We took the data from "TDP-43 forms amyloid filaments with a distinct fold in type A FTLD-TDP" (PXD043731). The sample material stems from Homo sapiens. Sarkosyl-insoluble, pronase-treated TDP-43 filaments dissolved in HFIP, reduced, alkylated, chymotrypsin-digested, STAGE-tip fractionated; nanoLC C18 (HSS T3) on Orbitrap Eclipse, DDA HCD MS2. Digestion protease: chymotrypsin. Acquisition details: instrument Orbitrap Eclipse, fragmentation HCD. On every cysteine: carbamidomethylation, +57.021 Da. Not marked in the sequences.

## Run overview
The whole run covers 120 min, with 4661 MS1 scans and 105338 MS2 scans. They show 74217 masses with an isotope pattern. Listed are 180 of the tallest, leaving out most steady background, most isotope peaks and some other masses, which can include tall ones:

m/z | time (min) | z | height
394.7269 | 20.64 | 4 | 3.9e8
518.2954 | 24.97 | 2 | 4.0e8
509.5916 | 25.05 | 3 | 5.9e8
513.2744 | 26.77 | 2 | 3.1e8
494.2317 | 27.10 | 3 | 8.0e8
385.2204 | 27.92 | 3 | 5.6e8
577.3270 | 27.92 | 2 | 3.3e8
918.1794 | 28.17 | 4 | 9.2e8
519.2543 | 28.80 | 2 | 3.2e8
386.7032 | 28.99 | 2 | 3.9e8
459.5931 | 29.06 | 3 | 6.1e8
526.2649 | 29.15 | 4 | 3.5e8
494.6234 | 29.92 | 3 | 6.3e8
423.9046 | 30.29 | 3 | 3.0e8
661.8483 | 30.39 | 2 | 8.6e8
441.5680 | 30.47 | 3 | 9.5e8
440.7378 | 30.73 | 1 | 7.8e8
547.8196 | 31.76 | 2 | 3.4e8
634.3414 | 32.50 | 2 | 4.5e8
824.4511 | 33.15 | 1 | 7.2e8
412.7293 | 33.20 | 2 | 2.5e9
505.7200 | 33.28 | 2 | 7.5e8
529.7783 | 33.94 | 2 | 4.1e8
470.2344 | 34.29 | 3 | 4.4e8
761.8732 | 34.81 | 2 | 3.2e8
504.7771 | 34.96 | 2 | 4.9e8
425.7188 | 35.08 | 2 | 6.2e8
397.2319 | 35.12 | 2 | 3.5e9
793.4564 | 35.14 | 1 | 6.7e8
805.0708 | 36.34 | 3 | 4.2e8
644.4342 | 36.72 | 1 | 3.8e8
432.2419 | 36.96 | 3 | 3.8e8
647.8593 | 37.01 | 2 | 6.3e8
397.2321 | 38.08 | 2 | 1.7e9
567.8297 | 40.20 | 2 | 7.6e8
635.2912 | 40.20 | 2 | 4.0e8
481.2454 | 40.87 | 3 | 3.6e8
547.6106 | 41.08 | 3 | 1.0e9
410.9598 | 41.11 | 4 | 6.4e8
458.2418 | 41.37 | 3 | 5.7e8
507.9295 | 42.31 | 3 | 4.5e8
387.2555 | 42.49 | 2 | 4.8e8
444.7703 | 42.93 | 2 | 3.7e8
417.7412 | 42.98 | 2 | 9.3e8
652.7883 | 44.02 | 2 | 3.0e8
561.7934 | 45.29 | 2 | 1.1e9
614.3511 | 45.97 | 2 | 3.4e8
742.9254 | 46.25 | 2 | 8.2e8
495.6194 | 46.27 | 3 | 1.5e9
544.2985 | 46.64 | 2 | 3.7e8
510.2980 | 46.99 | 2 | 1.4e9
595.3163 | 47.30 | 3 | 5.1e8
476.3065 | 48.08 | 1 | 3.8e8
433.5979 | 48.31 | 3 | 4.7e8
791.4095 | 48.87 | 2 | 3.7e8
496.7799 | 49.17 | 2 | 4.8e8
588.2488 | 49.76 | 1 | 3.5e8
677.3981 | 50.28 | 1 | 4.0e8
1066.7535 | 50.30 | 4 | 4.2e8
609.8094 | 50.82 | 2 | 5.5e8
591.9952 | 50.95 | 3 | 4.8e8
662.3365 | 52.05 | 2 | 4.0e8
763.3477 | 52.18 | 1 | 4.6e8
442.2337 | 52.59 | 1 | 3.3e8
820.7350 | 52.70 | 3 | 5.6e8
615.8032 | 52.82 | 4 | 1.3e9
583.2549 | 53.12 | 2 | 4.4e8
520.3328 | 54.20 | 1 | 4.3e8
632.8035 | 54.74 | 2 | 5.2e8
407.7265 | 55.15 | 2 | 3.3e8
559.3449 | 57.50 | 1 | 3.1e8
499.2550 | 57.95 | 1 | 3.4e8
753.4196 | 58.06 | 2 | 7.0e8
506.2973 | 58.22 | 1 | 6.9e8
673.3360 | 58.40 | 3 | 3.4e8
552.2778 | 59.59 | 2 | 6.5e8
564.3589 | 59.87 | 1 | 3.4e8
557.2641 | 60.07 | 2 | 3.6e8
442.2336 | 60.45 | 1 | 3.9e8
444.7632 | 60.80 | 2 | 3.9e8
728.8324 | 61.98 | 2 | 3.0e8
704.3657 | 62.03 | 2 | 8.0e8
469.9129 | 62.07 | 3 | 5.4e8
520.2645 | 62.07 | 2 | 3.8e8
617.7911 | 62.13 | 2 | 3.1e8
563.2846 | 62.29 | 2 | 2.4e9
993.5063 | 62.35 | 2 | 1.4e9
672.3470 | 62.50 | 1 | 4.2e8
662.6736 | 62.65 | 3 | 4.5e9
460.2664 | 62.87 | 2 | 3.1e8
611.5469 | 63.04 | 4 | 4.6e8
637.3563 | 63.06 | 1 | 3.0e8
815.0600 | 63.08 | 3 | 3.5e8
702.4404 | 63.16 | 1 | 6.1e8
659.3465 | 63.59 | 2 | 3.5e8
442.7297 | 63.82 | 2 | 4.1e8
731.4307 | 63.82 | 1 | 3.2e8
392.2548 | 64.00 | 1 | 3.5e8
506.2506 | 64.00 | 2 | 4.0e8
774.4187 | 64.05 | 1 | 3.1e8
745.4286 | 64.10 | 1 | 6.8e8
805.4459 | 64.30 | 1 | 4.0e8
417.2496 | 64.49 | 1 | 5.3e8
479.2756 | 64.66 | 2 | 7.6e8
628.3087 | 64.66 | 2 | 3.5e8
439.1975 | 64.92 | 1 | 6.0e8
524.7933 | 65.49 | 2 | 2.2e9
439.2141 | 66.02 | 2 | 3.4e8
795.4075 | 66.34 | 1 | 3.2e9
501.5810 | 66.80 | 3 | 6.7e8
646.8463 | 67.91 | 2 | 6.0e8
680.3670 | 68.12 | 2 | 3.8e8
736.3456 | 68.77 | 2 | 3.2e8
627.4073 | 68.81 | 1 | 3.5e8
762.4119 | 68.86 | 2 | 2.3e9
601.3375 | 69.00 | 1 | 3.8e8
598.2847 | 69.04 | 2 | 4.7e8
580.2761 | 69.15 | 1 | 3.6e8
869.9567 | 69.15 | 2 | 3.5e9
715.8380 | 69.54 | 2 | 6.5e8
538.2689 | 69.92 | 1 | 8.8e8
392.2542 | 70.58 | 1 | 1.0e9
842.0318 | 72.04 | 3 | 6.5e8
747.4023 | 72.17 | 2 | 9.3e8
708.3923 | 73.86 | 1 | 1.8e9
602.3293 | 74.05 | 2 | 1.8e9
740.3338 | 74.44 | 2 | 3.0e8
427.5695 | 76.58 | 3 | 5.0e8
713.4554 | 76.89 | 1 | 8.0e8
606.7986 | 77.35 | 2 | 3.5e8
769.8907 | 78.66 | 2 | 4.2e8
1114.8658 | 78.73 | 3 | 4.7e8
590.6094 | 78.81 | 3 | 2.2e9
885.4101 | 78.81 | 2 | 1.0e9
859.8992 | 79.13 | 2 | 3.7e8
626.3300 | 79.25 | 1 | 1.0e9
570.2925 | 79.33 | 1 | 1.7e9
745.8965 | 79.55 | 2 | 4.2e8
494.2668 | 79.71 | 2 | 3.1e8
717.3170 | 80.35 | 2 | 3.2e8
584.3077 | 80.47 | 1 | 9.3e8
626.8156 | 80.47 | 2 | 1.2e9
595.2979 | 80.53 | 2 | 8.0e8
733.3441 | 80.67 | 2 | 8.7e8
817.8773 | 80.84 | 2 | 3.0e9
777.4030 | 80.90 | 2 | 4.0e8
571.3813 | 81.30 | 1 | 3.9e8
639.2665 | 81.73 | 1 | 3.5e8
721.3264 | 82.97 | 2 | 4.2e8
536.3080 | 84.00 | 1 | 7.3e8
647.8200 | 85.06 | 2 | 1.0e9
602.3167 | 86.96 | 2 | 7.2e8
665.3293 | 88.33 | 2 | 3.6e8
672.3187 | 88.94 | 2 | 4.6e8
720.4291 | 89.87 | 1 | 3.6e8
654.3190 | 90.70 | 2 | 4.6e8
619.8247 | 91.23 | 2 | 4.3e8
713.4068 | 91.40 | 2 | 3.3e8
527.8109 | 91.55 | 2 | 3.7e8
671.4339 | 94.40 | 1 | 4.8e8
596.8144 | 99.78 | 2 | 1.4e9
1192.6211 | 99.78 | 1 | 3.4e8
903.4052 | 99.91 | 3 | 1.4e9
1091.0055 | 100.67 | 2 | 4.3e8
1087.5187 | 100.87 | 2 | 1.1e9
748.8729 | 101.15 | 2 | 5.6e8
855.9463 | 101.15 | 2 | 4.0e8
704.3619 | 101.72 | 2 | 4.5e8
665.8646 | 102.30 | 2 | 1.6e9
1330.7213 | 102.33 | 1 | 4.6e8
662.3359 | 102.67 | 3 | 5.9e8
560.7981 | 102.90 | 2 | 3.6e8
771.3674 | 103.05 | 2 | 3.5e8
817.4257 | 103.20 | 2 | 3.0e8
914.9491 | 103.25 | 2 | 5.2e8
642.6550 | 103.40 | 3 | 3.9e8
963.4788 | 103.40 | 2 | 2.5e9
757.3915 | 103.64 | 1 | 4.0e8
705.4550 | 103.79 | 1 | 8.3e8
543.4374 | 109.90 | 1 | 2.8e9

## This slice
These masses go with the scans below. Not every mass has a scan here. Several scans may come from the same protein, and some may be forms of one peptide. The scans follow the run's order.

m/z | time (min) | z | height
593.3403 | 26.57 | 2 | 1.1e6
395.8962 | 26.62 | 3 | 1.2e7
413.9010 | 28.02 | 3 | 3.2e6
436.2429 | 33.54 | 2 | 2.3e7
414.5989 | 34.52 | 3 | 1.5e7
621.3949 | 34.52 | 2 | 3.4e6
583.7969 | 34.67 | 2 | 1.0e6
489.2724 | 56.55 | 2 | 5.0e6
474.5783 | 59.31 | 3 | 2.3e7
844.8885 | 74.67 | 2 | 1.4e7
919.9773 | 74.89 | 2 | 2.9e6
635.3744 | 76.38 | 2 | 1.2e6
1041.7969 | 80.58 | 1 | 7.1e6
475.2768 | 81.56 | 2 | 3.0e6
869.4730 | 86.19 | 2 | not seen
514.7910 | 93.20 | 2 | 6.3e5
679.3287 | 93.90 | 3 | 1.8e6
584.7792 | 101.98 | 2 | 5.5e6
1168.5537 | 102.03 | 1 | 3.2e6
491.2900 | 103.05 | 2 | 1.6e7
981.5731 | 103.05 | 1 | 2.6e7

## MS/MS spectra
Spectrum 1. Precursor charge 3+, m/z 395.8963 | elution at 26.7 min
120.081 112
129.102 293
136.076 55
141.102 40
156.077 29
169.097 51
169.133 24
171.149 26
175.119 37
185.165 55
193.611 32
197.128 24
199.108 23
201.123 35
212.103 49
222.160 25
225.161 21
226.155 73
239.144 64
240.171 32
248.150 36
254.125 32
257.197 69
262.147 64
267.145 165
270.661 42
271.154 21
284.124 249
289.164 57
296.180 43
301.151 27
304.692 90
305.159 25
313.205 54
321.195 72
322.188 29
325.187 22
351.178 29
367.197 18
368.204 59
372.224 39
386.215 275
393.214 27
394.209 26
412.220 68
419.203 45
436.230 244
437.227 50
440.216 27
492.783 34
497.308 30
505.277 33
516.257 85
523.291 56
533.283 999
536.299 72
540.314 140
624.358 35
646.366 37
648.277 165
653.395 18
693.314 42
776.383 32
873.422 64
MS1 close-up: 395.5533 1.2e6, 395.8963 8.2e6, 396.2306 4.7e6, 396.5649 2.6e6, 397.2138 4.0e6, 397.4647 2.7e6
Peak identities: imm. F 120.081; b2++ 129.102; internal PA-CO 141.102; internal PA 169.097; internal PN 212.103; internal KP 226.155; b2-NH3+ 240.171; b2+ 257.197; b5-NH3++ 262.147; y4++ 267.145; b5++ 270.661; internal NR 271.154; internal PAD 284.124; y2-NH3+ 305.159; y2+ 322.188; internal IPN 325.187; internal PNR 368.204; internal KPAD 412.220; y3-NH3+ 419.203; y3+ 436.230; internal DIPN 440.216; y4-NH3+ 516.257; b5-NH3+ 523.291; y4+ 533.283; b5+ 540.314; y5+ 646.366; b6+ 653.395
Peptide call: KKPADIPNRF, confident

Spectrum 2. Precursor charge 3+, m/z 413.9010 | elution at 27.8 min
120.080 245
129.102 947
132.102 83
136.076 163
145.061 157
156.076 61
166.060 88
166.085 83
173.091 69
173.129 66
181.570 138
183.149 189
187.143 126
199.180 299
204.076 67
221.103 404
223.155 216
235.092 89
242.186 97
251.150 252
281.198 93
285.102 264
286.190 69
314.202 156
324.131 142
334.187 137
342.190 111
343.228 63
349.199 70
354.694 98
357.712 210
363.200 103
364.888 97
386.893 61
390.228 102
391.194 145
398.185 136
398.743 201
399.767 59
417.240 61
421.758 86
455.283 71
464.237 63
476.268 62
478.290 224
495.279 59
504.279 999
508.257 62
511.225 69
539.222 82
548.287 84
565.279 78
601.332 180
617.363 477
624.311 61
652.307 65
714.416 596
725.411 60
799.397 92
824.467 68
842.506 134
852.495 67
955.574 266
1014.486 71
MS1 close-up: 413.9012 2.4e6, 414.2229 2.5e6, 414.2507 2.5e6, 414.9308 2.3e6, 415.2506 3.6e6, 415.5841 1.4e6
Peak identities: y1+ 132.102; b2-CH4SO+ 221.103; b2+ 285.102; b3-CH4SO+ 334.187; y6-NH3++ 349.199; y6++ 357.712; y9+++ 364.888; b3+ 398.185; y3+ 417.240; y7++ 421.758; y4+ 504.279; y5+ 617.363; y6+ 714.416; y7+ 842.506
Peptide call: M[+15.9949]HLKPISREL, confident

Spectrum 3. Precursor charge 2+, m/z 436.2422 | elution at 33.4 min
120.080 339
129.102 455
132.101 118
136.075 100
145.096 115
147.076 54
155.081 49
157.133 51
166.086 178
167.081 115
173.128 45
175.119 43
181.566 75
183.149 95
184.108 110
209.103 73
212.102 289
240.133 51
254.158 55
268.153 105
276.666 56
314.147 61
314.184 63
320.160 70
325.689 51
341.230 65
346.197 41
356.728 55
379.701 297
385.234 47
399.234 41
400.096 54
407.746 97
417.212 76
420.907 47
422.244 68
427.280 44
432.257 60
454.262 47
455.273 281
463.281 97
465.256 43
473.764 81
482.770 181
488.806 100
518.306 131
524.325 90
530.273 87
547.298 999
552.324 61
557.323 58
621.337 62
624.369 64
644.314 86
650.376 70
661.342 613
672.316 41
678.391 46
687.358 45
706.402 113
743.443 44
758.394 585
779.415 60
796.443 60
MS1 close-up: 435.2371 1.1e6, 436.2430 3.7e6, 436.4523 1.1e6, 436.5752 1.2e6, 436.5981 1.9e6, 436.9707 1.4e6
Peak identities: imm. F 120.080; a2+ 157.133; y1+ 166.086; b5-NH3++ 268.153; b5++ 276.666; y3+ 320.160; b3+ 341.230; y7++ 379.701; y4+ 417.212; a4+ 427.280; b4+ 455.273; internal RNPP 465.256; b5+ 552.324; y6+ 687.358; b7+ 706.402; y7+ 758.394
Peptide call: IARNPPGF, fairly confident

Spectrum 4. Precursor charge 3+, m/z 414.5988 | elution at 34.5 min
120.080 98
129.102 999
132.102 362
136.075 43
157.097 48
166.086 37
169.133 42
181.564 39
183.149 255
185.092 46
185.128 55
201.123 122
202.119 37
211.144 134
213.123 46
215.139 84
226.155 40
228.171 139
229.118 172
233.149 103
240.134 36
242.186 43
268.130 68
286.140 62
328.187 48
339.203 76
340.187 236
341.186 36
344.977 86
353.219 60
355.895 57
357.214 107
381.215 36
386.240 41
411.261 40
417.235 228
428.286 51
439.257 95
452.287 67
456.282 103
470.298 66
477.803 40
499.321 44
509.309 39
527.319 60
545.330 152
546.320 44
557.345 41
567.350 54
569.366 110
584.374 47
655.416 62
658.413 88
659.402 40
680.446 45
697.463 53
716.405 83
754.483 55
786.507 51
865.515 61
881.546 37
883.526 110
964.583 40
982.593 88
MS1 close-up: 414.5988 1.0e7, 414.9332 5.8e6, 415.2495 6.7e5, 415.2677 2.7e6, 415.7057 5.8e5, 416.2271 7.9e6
Peak identities: y1+ 132.102; b2-NH3+ 211.144; y2-H2O+ 215.139; b2+ 228.171; y2+ 233.149; internal PST-H2O 268.130; internal PST 286.140; internal VEV 328.187; b3-H2O+ 339.203; b3-NH3+ 340.187; b3+ 357.214; y4+ 417.235; a4+ 428.286; b4-NH3+ 439.257; b4+ 456.282; internal EVKI 470.298; y5-H2O+ 527.319; y5+ 545.330; y10++ 557.345; b5-NH3+ 567.350; b5+ 584.374; y6+ 658.413; b6+ 697.463; y7+ 786.507
Peptide call: KVEVKIKPSTL, confident

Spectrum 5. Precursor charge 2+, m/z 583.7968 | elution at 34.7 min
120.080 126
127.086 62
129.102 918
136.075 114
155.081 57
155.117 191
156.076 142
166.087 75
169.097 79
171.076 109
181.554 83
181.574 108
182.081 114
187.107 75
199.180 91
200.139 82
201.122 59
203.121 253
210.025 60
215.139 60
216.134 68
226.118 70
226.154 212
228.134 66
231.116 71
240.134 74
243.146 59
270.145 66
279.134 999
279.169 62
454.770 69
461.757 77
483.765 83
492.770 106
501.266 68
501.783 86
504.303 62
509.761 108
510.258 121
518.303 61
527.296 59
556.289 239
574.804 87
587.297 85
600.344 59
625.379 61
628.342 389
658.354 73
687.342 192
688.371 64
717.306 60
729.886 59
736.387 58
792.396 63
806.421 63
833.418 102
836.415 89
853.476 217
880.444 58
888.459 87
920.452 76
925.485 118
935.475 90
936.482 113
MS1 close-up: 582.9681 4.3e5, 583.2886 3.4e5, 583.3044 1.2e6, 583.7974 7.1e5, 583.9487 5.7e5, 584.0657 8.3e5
Peak identities: imm. Y 136.075; y1+ 182.081; a2+ 203.121; b2+ 231.116; y2+ 279.134; b5+ 587.297; b8+ 888.459; y8+ 936.482
Peptide call: VMNKNISTPY, tentative

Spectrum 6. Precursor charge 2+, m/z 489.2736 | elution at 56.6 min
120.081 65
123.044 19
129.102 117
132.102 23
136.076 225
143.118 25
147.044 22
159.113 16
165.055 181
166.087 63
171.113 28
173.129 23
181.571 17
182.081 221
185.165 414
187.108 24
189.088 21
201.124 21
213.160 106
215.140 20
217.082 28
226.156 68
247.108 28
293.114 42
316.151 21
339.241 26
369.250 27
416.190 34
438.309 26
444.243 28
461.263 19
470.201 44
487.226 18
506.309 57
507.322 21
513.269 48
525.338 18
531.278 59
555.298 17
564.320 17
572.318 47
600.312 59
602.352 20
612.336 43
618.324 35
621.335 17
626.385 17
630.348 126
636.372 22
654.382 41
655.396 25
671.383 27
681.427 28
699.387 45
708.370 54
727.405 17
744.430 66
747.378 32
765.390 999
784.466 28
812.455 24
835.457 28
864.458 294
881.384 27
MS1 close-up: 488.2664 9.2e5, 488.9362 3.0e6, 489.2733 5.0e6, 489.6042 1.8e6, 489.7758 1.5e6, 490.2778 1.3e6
Peak identities: imm. F 120.081; y1+ 166.087; a2+ 185.165; b2+ 213.160; internal GSDR 416.190; y4+ 506.309; y5+ 621.335; y6+ 708.370; y7-H2O+ 747.378; y7+ 765.390; y8+ 864.458
Peptide call: IVGSDRAIF, confident

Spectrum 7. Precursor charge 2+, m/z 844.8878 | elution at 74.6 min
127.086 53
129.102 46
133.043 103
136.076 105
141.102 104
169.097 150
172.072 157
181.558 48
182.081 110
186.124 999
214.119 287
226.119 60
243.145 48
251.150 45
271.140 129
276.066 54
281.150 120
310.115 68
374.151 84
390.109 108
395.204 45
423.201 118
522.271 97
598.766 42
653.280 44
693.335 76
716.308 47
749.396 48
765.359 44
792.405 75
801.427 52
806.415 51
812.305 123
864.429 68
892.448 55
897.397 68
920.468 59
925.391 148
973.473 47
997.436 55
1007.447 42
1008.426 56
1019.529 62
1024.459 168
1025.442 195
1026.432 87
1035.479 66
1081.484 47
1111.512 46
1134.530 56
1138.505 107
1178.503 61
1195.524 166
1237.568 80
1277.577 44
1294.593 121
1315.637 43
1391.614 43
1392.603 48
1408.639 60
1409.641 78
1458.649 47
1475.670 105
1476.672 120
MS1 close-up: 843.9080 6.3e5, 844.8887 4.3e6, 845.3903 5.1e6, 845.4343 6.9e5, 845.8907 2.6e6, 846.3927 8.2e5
Peak identities: imm. C(cam) 133.043; imm. Y 136.076; internal GN 172.072; y1+ 182.081; a2+ 186.124; b2+ 214.119; internal HL 251.150; internal VGN 271.140; internal CD 276.066; y2+ 281.150; internal GDH 310.115; b3+ 374.151; internal CDN 390.109; internal LGDH 423.201; b6+ 716.308; y7+ 801.427; y9+ 973.473; b10+ 1138.505; b11+ 1237.568; b12-NH3+ 1277.577; b12+ 1294.593; y12+ 1315.637; b13-NH3+ 1391.614; b13+ 1408.639; b13+ isotope 1409.641; y13-NH3+ 1458.649; y13+ 1475.670; y13+ isotope 1476.672
Peptide call: NVCDNLGDHLVGNVY, confident

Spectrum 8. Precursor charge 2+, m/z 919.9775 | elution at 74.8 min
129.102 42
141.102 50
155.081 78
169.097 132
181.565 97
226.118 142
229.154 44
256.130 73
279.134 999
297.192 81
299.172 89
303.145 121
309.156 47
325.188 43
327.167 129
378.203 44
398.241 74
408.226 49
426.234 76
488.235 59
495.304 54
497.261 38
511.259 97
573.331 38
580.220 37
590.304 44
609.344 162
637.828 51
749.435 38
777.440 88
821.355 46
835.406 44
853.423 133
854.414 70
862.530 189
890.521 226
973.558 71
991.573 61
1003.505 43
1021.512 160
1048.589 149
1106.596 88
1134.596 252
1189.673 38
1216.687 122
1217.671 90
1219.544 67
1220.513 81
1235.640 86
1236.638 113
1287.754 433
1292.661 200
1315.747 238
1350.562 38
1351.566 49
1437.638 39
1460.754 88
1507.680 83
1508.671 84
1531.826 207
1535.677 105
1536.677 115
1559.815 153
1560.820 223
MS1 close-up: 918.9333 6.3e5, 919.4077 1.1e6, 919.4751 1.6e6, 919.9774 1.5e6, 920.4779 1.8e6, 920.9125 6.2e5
Peak identities: internal GPA 226.118; internal TGP 256.130; y2+ 279.134; internal GPAV 325.188; internal TGPA 327.167; y3+ 378.203; internal PRLQ 495.304; b9++ 511.259; internal PRLQN 609.344; b12-H2O++ 637.828; b7-H2O+ 835.406; b7+ 853.423; b9-H2O+ 1003.505; b9+ 1021.512; a10+ 1106.596; b10+ 1134.596; b11+ 1235.640; b11+ isotope 1236.638; b12+ 1292.661; b14+ 1460.754; a15+ 1531.826; b15+ 1559.815; b15+ isotope 1560.820
Peptide call: EDPRLQNPAITGPAVPY as its M+1 isotope, fairly confident

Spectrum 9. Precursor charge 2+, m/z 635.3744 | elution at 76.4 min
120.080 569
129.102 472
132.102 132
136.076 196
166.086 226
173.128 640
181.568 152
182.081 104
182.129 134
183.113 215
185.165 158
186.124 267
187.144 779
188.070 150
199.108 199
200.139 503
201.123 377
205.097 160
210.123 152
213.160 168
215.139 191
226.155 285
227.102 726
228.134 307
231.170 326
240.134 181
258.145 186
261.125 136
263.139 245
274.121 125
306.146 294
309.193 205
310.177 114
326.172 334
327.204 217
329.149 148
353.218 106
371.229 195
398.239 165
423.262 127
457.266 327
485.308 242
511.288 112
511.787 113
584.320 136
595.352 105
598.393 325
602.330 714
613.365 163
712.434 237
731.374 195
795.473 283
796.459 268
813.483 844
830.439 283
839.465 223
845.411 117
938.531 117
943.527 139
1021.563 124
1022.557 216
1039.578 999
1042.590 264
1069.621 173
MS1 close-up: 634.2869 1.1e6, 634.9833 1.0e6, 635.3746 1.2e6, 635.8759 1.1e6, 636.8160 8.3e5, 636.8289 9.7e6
Peak identities: y1+ 132.102; a2+ 173.128; b2-H2O+ 183.113; b2+ 201.123; y2-H2O+ 213.160; y2+ 231.170; b3-H2O+ 240.134; b3+ 258.145; internal PEV 326.172; b8-H2O++ 398.239; y4+ 457.266; b5+ 485.308; b10-H2O++ 511.288; b10-H2O++ isotope 511.787; b6+ 598.393; b7+ 712.434; b8-H2O+ 795.473; b8-NH3+ 796.459; b8+ 813.483; b10-H2O+ 1021.563; b10-NH3+ 1022.557; b10+ 1039.578; y10+ 1069.621
Peptide call: SLGKVINTPEVL, fairly confident; SLGKIVNTPEVI, doubtful
The fragments do not clearly separate these candidates.
Probably mixed in: QVVLVEPKTAW (2+), giving y1+ 205.097; b2+ 228.134; b3+ 327.204; y5+ 602.330; y6+ 731.374; y7+ 830.439; y8+ 943.527; y9+ 1042.590

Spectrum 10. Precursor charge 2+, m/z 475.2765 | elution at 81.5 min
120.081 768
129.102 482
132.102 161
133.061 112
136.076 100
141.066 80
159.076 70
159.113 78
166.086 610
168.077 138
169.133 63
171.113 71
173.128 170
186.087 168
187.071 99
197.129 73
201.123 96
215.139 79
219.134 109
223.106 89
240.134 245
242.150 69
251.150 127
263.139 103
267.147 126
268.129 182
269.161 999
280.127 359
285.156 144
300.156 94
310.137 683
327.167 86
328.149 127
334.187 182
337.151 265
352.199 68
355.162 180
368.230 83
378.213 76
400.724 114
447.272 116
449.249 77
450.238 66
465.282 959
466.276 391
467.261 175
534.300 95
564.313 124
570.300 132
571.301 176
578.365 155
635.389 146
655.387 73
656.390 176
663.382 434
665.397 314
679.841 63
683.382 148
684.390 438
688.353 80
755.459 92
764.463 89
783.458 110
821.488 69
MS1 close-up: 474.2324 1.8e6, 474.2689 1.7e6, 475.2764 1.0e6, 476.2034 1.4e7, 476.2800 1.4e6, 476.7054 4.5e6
Peak identities: y1+ 132.102; b2-H2O+ 168.077; b2+ 186.087; y2-H2O+ 251.150; b3-H2O+ 267.147; b3-NH3+ 268.129; y2+ 269.161; b3+ 285.156; internal PVH 334.187; b4-NH3+ 355.162; y3+ 368.230; b8-H2O++ 400.724; y4-H2O+ 447.272; y4+ 465.282; precursor-H2O++ 466.276; b5-H2O+ 467.261; b6-H2O+ 564.313; y5+ 578.365; b7-H2O+ 663.382; y6+ 665.397; y7+ 764.463; y8+ 821.488
Peptide call: QGVSLPVHL, confident

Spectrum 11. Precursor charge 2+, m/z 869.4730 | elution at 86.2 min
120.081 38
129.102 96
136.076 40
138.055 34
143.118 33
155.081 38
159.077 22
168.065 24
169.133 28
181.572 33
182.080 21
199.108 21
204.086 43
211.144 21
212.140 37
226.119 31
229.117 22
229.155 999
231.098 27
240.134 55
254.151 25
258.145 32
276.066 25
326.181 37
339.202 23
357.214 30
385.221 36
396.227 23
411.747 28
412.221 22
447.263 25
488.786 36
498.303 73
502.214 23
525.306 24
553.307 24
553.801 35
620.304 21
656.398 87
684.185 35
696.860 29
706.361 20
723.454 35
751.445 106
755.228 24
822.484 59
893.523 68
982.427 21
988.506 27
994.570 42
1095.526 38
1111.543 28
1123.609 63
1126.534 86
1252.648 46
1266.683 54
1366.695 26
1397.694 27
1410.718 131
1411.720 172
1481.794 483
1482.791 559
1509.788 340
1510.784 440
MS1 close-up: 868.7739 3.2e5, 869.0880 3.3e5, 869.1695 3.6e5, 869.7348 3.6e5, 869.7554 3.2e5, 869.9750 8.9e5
Peak identities: internal PG 155.081; internal TG 159.077; y2-H2O+ 211.144; internal DL 229.117; y2+ 229.155; internal TE 231.098; internal TGV-H2O 240.134; internal PGV 254.151; internal TGV 258.145; b3+ 385.221; b8++ 411.747; b9++ 447.263; b10-H2O++ 488.786; b4+ 498.303; b11-H2O++ 553.307; b11-NH3++ 553.801; b14-H2O++ 696.860; a7+ 723.454; b7+ 751.445; b8+ 822.484; b9+ 893.523; b10+ 994.570; b11+ 1123.609; b12+ 1252.648; b14+ 1410.718; b14+ isotope 1411.720; a15+ 1481.794; a15+ isotope 1482.791; b15+ 1509.788; b15+ isotope 1510.784
Peptide call: LRDLPGVAATEETGVPL, confident

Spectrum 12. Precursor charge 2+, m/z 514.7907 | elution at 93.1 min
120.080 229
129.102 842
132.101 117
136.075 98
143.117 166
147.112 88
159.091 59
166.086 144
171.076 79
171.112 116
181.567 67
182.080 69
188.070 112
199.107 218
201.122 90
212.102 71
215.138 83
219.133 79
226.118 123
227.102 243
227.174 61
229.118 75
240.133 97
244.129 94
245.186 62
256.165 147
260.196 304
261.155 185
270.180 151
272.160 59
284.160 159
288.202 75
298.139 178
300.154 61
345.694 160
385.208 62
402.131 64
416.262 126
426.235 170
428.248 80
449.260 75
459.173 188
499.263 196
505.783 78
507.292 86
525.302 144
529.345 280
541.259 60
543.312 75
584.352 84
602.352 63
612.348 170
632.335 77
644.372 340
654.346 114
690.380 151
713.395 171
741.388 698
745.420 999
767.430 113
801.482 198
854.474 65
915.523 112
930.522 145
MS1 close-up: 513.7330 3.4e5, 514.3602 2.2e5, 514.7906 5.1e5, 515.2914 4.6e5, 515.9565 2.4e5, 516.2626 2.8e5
Peak identities: y1+ 132.101; b2+ 171.076; a3+ 256.165; internal GLT 272.160; b3+ 284.160; y2+ 288.202; b4+ 385.208; y3+ 416.262; y8-H2O++ 449.260; precursor-H2O++ 505.783; y4+ 529.345; y5+ 644.372; y6+ 745.420; y8+ 915.523
Peptide call: [+42.0106]-AGLTDLQRL, confident

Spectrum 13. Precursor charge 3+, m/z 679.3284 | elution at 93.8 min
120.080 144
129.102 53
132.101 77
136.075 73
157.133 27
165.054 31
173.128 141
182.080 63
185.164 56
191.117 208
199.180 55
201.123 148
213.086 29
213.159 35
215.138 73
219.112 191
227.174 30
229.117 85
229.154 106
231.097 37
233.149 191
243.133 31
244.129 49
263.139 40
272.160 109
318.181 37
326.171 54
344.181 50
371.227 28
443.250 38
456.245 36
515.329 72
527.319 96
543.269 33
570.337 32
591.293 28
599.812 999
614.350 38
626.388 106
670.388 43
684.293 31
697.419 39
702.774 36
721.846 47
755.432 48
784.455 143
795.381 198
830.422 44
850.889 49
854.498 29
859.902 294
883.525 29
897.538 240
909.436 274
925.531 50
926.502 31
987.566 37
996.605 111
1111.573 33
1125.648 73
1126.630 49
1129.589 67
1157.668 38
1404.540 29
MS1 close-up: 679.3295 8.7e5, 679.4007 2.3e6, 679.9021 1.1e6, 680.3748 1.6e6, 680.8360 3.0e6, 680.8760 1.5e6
Peak identities: imm. F 120.080; y1+ 132.101; a2+ 191.117; internal VE-CO 201.123; internal DP 213.086; b2+ 219.112; internal VE 229.117; b3+ 318.181; y5+ 515.329; y11-NH3++ 591.293; y11++ 599.812; internal PRDAED 684.293; y13++ 721.846; y14++ 795.381; y15-H2O++ 850.889; y15++ 859.902; y16++ 909.436
Peptide call: AFVEFEDPRDAEDAVRGL, fairly confident

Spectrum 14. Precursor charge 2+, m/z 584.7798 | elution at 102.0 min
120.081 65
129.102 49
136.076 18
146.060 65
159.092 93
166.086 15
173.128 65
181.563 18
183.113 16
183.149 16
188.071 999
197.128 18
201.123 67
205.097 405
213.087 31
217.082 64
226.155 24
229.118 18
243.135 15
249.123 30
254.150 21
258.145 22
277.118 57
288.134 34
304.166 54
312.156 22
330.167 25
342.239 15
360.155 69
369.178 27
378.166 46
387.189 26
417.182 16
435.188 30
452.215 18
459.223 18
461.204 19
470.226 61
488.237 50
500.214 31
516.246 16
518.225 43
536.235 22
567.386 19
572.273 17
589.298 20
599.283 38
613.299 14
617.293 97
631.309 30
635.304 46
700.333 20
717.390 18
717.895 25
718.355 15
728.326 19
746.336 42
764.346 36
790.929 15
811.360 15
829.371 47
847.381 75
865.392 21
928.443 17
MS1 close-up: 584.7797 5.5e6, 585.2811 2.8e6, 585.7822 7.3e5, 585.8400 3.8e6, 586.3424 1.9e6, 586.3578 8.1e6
Peak identities: imm. F 120.081; imm. W 159.092; y1+ 205.097; b2+ 217.082; y2+ 304.166; b3-H2O+ 312.156; b3+ 330.167; internal TFE-H2O 360.155; b4-H2O+ 369.178; internal TFE 378.166; b4+ 387.189; internal GTFE 435.188; b5-H2O+ 470.226; b5+ 488.237; y4-H2O+ 516.246; b6-H2O+ 617.293; b6+ 635.304; b7-H2O+ 746.336; b7+ 764.346; b8-H2O+ 847.381; b8+ 865.392
Peptide call: TDIGTFETVW, confident

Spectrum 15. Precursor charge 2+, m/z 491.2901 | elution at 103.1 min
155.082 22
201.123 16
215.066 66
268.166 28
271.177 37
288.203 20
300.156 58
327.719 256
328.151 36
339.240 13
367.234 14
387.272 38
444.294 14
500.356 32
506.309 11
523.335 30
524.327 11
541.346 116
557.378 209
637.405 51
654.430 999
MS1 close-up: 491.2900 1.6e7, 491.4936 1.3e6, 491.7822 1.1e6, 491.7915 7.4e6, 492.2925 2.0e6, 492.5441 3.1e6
Peak identities: internal PG 155.082; b2+ 215.066; internal LPG 268.166; y2-NH3+ 271.177; y2+ 288.203; a3+ 300.156; y6++ 327.719; b3+ 328.151; internal PGLV 367.234; y3+ 387.272; y4+ 500.356; internal PGLVR 523.335; y5+ 557.378; y6-NH3+ 637.405; y6+ 654.430
Peptide call: [+42.0106]-GDLPGLVRL, confident

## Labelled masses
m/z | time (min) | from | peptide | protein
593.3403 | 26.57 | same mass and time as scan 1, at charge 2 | KKPADIPNRF | NEDD4L
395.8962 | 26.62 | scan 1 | KKPADIPNRF | NEDD4L
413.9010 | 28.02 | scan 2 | M[+15.9949]HLKPISREL | U2AF1
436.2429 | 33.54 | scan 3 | IARNPPGF | SRSF7
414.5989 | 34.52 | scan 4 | KVEVKIKPSTL | CNRIP1
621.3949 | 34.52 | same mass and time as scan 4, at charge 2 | KVEVKIKPSTL | CNRIP1
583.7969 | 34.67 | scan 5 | VMNKNISTPY (uncertain) | MRPL39, if the peptide is right
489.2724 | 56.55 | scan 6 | IVGSDRAIF | MESD
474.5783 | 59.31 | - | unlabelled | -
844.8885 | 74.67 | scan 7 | NVCDNLGDHLVGNVY | U2AF1 (or a close relative)
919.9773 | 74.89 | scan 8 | EDPRLQNPAITGPAVPY as its M+1 isotope | NEDD4L
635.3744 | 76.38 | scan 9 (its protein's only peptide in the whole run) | SLGKVINTPEVL | EHD4 (rests on one peptide)
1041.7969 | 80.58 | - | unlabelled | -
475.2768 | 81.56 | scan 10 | QGVSLPVHL | MRPL39
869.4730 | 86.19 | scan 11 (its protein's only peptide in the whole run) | LRDLPGVAATEETGVPL | IGHMBP2 (rests on one peptide)
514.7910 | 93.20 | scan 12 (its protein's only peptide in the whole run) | [+42.0106]-AGLTDLQRL | DCTN3 (rests on one peptide)
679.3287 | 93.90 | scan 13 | AFVEFEDPRDAEDAVRGL | SRSF7
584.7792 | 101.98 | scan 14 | TDIGTFETVW | CNRIP1
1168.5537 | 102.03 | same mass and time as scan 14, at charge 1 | TDIGTFETVW | CNRIP1
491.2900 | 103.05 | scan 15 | [+42.0106]-GDLPGLVRL | CNRIP1
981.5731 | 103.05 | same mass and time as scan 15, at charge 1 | [+42.0106]-GDLPGLVRL | CNRIP1

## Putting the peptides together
- Scans 1 and 8: 2 peptides of E3 ubiquitin-protein ligase NEDD4-like (NEDD4L, Q96PU5). These scans cover residues 577-593 and 609-618 of its 975 residues.
- Scans 2 and 7: 2 peptides of Splicing factor U2AF 35 kDa subunit (U2AF1, Q01081). These scans cover residues 100-114 and 172-181 of its 240 residues. 1 of the peptides could also come from a close relative.
- Scans 3 and 13: 2 peptides of Serine/arginine-rich splicing factor 7 (SRSF7, Q16629). These scans cover residues 42-67 of its 238 residues.
- Scans 4, 14 and 15: 3 peptides of CB1 cannabinoid receptor-interacting protein 1 (CNRIP1, Q96F85). These scans cover residues 2-10, 47-57 and 112-121 of its 164 residues.